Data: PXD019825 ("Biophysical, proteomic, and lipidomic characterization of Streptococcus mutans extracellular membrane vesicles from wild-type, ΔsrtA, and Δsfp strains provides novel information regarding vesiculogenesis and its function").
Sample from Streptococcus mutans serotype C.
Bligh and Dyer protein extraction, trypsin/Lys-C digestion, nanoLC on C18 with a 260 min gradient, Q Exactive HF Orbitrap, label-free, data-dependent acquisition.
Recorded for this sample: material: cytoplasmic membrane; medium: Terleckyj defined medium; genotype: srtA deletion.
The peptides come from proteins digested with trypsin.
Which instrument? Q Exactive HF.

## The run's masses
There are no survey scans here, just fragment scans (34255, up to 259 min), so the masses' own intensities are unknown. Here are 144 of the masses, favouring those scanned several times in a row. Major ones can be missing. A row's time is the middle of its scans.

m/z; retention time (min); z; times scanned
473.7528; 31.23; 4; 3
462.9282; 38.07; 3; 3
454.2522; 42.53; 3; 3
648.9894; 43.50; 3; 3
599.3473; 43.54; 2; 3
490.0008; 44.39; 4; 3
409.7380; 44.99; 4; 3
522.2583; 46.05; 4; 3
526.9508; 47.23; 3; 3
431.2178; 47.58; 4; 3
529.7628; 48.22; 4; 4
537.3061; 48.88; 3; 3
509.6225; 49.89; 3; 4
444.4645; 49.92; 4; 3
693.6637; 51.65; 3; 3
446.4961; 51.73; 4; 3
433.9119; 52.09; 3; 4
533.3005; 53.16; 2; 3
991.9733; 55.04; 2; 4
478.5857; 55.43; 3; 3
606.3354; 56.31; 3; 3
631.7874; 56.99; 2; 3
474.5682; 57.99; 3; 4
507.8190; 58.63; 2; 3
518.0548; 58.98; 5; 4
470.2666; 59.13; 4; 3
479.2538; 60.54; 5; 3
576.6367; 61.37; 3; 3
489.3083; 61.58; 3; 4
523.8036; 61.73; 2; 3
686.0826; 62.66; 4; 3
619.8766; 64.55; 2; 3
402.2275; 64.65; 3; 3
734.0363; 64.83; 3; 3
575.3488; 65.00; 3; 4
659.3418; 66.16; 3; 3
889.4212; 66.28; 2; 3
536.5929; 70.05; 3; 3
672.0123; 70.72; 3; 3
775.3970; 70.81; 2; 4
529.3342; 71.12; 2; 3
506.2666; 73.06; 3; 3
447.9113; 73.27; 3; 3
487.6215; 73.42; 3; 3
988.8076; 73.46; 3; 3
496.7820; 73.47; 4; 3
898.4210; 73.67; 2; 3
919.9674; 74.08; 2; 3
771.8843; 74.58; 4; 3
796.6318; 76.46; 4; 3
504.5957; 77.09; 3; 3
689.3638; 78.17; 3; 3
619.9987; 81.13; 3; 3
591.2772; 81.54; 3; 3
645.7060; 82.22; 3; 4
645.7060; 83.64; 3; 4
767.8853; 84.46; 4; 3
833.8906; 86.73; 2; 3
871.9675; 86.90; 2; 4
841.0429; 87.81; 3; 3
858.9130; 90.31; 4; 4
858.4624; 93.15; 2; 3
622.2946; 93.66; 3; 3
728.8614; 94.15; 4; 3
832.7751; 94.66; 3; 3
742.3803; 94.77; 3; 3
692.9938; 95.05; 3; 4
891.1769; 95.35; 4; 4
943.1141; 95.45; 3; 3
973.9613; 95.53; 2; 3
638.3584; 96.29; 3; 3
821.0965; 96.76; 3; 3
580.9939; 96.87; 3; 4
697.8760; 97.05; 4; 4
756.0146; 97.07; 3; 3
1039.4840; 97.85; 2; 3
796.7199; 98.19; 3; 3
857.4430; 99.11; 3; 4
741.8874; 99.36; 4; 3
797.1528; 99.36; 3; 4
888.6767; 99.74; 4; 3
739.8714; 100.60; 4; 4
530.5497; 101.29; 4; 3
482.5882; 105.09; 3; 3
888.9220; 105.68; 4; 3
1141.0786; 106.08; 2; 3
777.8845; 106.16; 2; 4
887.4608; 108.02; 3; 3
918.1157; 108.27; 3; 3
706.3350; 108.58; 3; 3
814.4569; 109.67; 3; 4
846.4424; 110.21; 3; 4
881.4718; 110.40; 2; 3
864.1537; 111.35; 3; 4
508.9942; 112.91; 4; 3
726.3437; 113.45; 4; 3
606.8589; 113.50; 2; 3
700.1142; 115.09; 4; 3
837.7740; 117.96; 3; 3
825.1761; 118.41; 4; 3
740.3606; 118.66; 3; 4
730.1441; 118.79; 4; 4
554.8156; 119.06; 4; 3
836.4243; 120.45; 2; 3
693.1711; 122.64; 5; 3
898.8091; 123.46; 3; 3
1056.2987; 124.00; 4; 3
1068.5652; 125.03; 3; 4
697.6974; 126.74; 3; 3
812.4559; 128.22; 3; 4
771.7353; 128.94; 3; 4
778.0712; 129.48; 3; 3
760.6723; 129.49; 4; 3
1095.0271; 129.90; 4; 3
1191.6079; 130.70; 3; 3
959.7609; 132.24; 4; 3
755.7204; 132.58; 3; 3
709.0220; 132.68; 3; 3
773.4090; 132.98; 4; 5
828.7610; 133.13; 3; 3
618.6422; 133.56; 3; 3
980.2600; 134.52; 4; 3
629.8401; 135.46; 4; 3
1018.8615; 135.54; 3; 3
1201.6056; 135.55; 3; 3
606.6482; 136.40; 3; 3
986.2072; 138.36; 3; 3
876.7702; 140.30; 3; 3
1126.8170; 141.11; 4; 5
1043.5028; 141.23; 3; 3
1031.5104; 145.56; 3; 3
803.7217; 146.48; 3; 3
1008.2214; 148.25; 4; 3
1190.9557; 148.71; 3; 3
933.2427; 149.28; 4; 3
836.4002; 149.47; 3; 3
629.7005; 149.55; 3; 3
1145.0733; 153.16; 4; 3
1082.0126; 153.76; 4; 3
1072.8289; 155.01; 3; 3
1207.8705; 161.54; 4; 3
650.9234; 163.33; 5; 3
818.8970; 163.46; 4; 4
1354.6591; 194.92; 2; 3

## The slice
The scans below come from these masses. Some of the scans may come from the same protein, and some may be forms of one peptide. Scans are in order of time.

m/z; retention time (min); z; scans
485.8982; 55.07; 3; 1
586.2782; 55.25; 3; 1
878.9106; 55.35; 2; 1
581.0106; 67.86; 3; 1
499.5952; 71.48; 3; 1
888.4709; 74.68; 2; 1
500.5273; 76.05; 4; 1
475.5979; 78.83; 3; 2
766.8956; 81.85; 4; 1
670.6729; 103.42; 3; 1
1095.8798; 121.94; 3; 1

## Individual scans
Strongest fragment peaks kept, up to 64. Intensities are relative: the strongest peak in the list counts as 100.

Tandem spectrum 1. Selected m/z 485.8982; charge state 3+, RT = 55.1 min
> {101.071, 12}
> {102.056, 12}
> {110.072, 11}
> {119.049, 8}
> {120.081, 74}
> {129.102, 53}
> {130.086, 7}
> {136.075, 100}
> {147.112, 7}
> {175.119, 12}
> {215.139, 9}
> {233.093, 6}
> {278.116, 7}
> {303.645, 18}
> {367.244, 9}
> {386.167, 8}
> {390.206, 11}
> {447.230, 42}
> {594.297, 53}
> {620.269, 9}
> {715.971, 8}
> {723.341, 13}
Proposed peptide: AGEQYALEFGSQR
Confidence: 99%
Protein: Sucrose-6-phosphate hydrolase (scrB, P13522)
Peak annotations: 101.071: a2 | 102.056: immonium E | 120.081: immonium F | 136.075: immonium Y | 175.119: y1 | 386.167: b4 | 390.206: y3 | 447.230: y4 | 594.297: y5 | 620.269: b6 | 723.341: y6

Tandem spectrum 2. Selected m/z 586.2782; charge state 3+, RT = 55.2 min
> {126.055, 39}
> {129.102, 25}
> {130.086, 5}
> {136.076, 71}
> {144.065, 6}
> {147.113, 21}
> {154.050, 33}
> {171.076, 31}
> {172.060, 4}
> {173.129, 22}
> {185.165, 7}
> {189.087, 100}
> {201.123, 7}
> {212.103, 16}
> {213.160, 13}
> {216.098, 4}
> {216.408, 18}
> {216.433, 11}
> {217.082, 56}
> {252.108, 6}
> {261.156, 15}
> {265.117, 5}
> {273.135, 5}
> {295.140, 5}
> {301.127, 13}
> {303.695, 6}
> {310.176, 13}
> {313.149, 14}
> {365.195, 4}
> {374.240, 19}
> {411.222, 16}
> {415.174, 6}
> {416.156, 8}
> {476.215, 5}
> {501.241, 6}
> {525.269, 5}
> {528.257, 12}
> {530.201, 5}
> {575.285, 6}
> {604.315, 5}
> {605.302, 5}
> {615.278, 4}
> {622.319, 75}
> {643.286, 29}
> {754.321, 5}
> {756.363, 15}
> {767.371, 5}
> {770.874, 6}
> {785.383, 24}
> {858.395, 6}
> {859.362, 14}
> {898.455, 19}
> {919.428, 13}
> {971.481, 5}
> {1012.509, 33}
Proposed peptide: SELDYHNIYPNTYK
Confidence: 99%
Protein: Sucrose-6-phosphate hydrolase (scrB, P13522)
Peak annotations: 129.102: y1-H2O | 130.086: y1-NH3 | 136.076: immonium Y | 147.113: y1 | 189.087: a2 | 212.103: int(PN) | 216.098: int(NT) | 217.082: b2 | 252.108: int(HN) | 265.117: int(TY) | 273.135: int(YH-CO) | 295.140: int(PNT-H2O) | 301.127: int(YH) | 310.176: y2 | 313.149: int(PNT) | 365.195: int(HNI) | 411.222: y3 | 415.174: int(YHN) | 416.156: int(DYH) | 476.215: int(YPNT) | 525.269: y4 | 528.257: int(YHNI) | 530.201: int(DYHN) | 575.285: y9^2 | 604.315: y5-H2O | 622.319: y5 | 767.371: y6-H2O | 770.874: y12^2 | 785.383: y6 | 859.362: b7 | 1012.509: y8

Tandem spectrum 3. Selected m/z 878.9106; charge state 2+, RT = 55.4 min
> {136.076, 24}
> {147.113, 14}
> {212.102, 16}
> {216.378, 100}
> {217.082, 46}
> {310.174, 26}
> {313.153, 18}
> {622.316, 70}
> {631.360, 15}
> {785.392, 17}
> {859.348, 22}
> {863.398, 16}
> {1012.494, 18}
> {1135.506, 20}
Same neutral mass as scan 2, in a different charge state and at about the same time. Shared peaks include that scan's b2, b7, y1, y2, y5, y6 and y8.
Proposed peptide: SELDYHNIYPNTYK
Confidence: 99%
Protein: Sucrose-6-phosphate hydrolase (scrB, P13522)
Peak annotations: 136.076: immonium Y | 147.113: y1 | 212.102: int(PN) | 217.082: b2 | 310.174: y2 | 313.153: int(PNT) | 622.316: y5 | 785.392: y6 | 859.348: b7 | 1012.494: y8 | 1135.506: b9

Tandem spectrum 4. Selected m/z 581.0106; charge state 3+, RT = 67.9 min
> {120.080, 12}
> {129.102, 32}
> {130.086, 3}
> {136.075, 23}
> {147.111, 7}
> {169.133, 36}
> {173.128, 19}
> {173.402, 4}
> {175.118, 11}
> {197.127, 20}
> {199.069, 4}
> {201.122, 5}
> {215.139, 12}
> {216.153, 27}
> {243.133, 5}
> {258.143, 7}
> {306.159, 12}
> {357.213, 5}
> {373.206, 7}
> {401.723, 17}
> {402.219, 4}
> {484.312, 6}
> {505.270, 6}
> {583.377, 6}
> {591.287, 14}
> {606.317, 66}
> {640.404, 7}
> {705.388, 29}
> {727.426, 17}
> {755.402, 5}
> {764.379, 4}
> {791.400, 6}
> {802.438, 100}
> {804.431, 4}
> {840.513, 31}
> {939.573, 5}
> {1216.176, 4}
Proposed peptide: SIGVKLELVPVTTQTR
Confidence: 99%
Protein: Transporter substrate-binding domain-containing protein (IGS65_001110, A0AAX1K2U7)
Peak annotations: 169.133: int(VP-CO) | 173.128: a2 | 175.118: y1 | 197.127: int(VP) | 201.122: b2 | 215.139: int(LE-CO) | 243.133: int(LE) | 258.143: b3 | 357.213: b4 | 401.723: y7^2 | 484.312: int(KLEL) | 505.270: y4 | 606.317: y5 | 705.388: y6 | 727.426: b7 | 802.438: y7 | 840.513: b8 | 939.573: b9

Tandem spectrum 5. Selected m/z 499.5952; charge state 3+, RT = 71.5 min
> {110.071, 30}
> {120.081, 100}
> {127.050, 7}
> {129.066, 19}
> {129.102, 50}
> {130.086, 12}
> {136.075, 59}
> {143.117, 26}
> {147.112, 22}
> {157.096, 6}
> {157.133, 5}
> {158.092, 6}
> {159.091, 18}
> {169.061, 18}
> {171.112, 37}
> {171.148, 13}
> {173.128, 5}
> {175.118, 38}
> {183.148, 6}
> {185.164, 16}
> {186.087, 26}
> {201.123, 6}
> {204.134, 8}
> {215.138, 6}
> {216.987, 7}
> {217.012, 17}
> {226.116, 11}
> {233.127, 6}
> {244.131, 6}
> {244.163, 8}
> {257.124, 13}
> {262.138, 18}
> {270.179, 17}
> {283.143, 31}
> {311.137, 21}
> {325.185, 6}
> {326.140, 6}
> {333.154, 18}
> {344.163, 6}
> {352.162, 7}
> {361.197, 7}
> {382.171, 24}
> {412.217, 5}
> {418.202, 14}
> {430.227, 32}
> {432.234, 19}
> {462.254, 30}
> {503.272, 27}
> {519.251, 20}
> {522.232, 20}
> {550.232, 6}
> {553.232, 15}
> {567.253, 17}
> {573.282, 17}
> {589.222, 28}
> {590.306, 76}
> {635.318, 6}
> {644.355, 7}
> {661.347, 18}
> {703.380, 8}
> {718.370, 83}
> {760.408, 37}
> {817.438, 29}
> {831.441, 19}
Proposed peptide: GQFYAIVGAQSLDK
Confidence: 99%
Protein: Sucrose-6-phosphate hydrolase (scrB, P13522)
Peak annotations: 120.081: immonium F | 129.066: int(GA) | 129.102: y1-H2O | 130.086: y1-NH3 | 136.075: immonium Y | 147.112: y1 | 157.096: int(VG) | 158.092: a2 | 169.061: b2-NH3 | 173.128: int(SL-CO) | 186.087: b2 | 201.123: int(SL) | 244.131: y2-H2O | 257.124: int(GAQ) | 262.138: y2 | 283.143: int(FY-CO) | 311.137: int(FY) | 333.154: b3 | 382.171: int(FYA) | 462.254: y4 | 550.232: b5-NH3 | 567.253: b5 | 573.282: y5-NH3 | 661.347: y6 | 718.370: y7 | 817.438: y8
Further peaks fit a co-eluting peptide: VAVVGSGPAGLSAAWR (3+), giving 171.112: b2 | 175.118: y1 | 270.179: b3 | 361.197: y2 | 432.234: y3 | 503.272: y4 | 590.306: y5 | 703.380: y6 | 760.408: y7 | 831.441: y8

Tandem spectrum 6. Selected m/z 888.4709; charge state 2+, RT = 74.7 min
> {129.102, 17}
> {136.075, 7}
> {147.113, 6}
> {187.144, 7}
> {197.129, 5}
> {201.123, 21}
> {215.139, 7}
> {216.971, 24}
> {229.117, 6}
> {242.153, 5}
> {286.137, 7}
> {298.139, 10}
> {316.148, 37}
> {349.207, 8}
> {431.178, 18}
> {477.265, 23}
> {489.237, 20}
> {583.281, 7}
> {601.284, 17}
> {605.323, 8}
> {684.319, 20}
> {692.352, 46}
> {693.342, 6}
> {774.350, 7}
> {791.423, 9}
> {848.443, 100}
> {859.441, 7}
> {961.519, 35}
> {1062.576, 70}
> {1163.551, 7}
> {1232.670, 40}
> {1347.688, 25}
Proposed peptide: ISDLDGLTIGVSQGATTK
Confidence: 99%
Protein: Transporter substrate-binding domain-containing protein (IGS65_001110, A0AAX1K2U7)
Peak annotations: 129.102: y1-H2O | 147.113: y1 | 187.144: int(LT-CO) | 197.129: int(LT-H2O) | 201.123: b2 | 215.139: int(LT) | 229.117: int(DL) | 286.137: int(LDG) | 298.139: b3-H2O | 316.148: b3 | 349.207: y3 | 431.178: int(SDLD) | 477.265: y5 | 601.284: b6 | 605.323: y6 | 692.352: y7 | 791.423: y8 | 848.443: y9 | 961.519: y10 | 1062.576: y11 | 1232.670: y13

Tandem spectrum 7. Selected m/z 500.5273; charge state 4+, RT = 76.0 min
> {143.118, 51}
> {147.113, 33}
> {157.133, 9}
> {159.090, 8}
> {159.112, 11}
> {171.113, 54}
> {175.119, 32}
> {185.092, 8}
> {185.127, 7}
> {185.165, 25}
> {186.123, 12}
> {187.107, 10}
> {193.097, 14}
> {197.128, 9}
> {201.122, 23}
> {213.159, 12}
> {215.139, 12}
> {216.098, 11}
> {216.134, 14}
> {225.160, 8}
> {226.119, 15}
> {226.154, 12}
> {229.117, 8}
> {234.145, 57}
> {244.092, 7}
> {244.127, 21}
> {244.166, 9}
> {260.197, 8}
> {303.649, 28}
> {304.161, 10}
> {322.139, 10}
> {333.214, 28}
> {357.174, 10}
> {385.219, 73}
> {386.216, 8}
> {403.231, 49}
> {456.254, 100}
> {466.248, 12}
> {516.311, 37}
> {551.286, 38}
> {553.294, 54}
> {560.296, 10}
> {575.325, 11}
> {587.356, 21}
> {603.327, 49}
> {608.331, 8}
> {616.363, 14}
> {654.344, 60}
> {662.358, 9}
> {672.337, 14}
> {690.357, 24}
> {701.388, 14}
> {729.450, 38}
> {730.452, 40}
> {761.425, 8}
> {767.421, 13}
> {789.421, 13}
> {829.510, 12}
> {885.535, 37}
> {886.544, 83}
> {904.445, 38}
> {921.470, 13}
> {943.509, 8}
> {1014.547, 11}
Proposed peptide: RIDAFSVDKSILTGYVSK
Confidence: 99%
Protein: Transporter substrate-binding domain-containing protein (IGS65_001110, A0AAX1K2U7)
Peak annotations: 147.113: y1 | 159.112: int(SV-CO) | 187.107: int(SV) | 197.128: int(LT-H2O) | 201.122: int(SI) | 215.139: int(LT) | 216.134: y2-H2O | 229.117: int(ID) | 234.145: y2 | 244.127: int(DK) | 322.139: int(TGY) | 333.214: y3 | 385.219: b3 | 386.216: b7-H2O^2 | 456.254: b4 | 551.286: b10-H2O^2 | 553.294: y5 | 560.296: b10^2 | 575.325: a5 | 603.327: b5 | 608.331: b11-NH3^2 | 654.344: y6 | 662.358: a6 | 672.337: b6-H2O | 690.357: b6 | 761.425: a7 | 767.421: y7 | 789.421: b7 | 904.445: b8 | 1014.547: b9-H2O

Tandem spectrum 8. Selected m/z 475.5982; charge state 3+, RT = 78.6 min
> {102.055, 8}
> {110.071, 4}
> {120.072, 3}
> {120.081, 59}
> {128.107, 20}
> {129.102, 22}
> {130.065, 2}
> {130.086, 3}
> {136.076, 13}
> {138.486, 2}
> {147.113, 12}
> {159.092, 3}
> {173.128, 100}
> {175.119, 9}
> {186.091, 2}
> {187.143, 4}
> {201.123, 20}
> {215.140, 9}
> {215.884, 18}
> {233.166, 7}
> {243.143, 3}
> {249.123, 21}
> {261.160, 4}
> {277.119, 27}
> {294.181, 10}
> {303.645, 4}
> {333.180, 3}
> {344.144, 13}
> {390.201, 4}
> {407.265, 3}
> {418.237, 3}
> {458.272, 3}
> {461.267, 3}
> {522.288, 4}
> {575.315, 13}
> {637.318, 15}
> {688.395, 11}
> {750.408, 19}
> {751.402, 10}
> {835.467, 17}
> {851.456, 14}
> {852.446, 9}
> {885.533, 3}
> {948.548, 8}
Proposed peptide: SIFEIFINKGEK
Confidence: 99%
Protein: Sucrose-6-phosphate hydrolase (scrB, P13522)
Peak annotations: 102.055: immonium E | 120.081: immonium F | 129.102: y1-H2O | 130.086: y1-NH3 | 147.113: y1 | 173.128: a2 | 201.123: b2 | 233.166: int(IF-CO) | 243.143: int(NK) | 249.123: int(FE-CO) | 261.160: int(IF) | 277.119: int(FE) | 333.180: y3 | 390.201: int(IFE) | 418.237: y7^2 | 461.267: y4 | 575.315: y5 | 688.395: y6 | 835.467: y7 | 948.548: y8

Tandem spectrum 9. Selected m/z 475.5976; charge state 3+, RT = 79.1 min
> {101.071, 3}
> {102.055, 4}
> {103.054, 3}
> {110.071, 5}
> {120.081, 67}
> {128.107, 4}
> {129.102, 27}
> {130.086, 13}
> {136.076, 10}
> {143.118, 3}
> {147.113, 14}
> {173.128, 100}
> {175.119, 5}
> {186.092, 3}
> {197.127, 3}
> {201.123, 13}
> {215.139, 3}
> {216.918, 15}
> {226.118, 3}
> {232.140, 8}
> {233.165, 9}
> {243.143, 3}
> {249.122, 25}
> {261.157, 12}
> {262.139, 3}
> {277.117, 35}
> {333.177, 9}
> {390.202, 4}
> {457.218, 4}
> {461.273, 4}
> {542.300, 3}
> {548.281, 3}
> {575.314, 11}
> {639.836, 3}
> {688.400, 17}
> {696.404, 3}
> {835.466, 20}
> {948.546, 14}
The same precursor as scan 8. Recurring here: that scan's b2, y1, y3, y4, y5, y6, y7 and y8.
Proposed peptide: SIFEIFINKGEK
Confidence: 99%
Protein: Sucrose-6-phosphate hydrolase (scrB, P13522)
Peak annotations: 102.055: immonium E | 120.081: immonium F | 129.102: y1-H2O | 130.086: y1-NH3 | 147.113: y1 | 173.128: a2 | 201.123: b2 | 233.165: int(IF-CO) | 243.143: int(NK) | 249.122: int(FE-CO) | 261.157: int(IF) | 277.117: int(FE) | 333.177: y3 | 390.202: int(IFE) | 461.273: y4 | 575.314: y5 | 639.836: b11^2 | 688.400: y6 | 835.466: y7 | 948.546: y8

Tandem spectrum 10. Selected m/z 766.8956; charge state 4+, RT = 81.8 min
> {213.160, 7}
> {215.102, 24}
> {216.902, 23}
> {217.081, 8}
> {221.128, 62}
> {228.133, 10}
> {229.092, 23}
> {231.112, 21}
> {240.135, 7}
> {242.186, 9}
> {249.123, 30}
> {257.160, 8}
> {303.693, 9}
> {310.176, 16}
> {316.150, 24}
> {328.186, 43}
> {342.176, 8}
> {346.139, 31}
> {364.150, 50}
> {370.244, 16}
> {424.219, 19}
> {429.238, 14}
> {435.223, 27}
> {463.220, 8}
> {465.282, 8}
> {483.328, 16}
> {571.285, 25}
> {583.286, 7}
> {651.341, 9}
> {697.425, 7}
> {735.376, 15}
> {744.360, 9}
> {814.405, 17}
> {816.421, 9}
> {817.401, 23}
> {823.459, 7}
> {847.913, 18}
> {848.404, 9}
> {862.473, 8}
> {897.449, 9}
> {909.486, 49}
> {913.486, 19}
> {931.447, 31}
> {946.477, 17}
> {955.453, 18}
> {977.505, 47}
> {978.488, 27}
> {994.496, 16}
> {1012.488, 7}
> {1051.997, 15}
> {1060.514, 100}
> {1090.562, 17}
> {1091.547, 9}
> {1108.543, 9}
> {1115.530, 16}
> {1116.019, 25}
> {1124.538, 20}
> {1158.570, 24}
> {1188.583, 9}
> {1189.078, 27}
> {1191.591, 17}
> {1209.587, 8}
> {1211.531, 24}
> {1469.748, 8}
Proposed peptide: FTDVLIKQPNDVTEHFRDPQIFNYK
Confidence: 99%
Protein: Sucrose-6-phosphate hydrolase (scrB, P13522)
Peak annotations: 213.160: int(VL) | 215.102: int(DV) | 217.081: int(TD) | 221.128: a2 | 231.112: b2-H2O | 242.186: int(IK) | 249.123: b2 | 257.160: int(KQ) | 310.176: y2 | 316.150: int(TDV) | 328.186: int(DVL) | 346.139: b3-H2O | 364.150: b3 | 370.244: int(IKQ) | 424.219: y3 | 435.223: a4 | 463.220: b4 | 483.328: int(LIKQ) | 571.285: y4 | 847.913: y13^2 | 897.449: y14^2 | 909.486: y7 | 1051.997: y17-NH3^2 | 1060.514: y17^2 | 1115.530: y18-H2O^2 | 1116.019: y18-NH3^2 | 1124.538: y18^2 | 1188.583: y19^2

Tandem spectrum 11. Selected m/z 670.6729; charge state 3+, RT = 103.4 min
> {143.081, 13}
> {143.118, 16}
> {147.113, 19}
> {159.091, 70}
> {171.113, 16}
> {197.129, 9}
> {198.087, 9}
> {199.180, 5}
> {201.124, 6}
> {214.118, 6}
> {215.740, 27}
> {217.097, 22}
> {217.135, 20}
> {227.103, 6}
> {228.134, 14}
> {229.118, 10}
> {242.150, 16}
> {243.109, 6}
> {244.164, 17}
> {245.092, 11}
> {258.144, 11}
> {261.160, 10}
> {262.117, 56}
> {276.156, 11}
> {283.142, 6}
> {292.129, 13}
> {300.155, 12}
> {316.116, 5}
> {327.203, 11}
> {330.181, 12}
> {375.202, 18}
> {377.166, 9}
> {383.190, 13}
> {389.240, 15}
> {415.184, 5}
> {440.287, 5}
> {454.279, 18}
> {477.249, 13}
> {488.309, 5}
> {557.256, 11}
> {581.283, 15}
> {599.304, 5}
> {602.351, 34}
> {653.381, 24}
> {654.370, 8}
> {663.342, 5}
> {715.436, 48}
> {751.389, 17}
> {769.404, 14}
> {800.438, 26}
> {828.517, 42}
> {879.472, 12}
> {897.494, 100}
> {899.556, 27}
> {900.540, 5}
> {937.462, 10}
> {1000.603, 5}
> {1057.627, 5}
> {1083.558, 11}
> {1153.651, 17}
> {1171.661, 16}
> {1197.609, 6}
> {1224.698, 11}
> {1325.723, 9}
Proposed peptide: FNLFYQNWPFGAAHGLK
Confidence: 99%
Protein: Sucrose-6-phosphate hydrolase (scrB, P13522)
Peak annotations: 147.113: y1 | 159.091: immonium W | 245.092: b2-NH3 | 262.117: b2 | 375.202: b3 | 454.279: y4 | 581.283: int(PFGAAH) | 599.304: y11^2 | 653.381: y7 | 663.342: y12^2 | 800.438: y8 | 897.494: y9 | 1083.558: y10 | 1197.609: y11

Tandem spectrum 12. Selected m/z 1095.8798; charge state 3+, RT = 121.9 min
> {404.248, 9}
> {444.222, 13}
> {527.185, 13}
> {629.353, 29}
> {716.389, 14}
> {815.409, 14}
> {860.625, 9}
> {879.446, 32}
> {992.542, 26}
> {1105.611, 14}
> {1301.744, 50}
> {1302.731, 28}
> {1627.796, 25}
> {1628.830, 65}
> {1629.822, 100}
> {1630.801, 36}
Proposed peptide: SEYM(ox)IEC(cam)PNLVFINEQPVLIYSPQGLSK with an M+1 precursor
Confidence: 80%
Protein: Sucrose-6-phosphate hydrolase (scrB, P13522), if the peptide is right
Peak annotations: 404.248: y4 | 527.185: b4 | 629.353: y6 | 716.389: y7 | 879.446: y8 | 992.542: y9 | 1105.611: y10 | 1301.744: y12

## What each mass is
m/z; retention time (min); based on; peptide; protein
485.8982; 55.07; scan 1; AGEQYALEFGSQR; scrB
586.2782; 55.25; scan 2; SELDYHNIYPNTYK; scrB
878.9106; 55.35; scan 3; SELDYHNIYPNTYK; scrB
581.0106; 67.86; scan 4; SIGVKLELVPVTTQTR; Transporter substrate-binding domain-containing protein (A0AAX1K2U7)
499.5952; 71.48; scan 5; GQFYAIVGAQSLDK; scrB
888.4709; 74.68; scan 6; ISDLDGLTIGVSQGATTK; Transporter substrate-binding domain-containing protein (A0AAX1K2U7)
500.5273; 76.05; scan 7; RIDAFSVDKSILTGYVSK; Transporter substrate-binding domain-containing protein (A0AAX1K2U7)
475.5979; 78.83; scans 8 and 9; SIFEIFINKGEK; scrB
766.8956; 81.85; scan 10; FTDVLIKQPNDVTEHFRDPQIFNYK; scrB
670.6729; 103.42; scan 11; FNLFYQNWPFGAAHGLK; scrB
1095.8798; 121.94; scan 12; SEYM(ox)IEC(cam)PNLVFINEQPVLIYSPQGLSK with an M+1 precursor (uncertain); scrB, if the peptide is right

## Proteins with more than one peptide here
- Scans 1, 2, 3, 5, 8, 9, 10 and 11: 6 peptides of Sucrose-6-phosphate hydrolase (scrB, P13522). These scans cover residues 58-74, 150-188, 246-259, 407-419 and 437-448 of its 479 residues. Scan 12 may belong here too.
- Scans 4, 6 and 7: 3 peptides of Transporter substrate-binding domain-containing protein (IGS65_001110, A0AAX1K2U7). These scans cover residues 80-95, 145-162 and 195-212 of its 270 residues.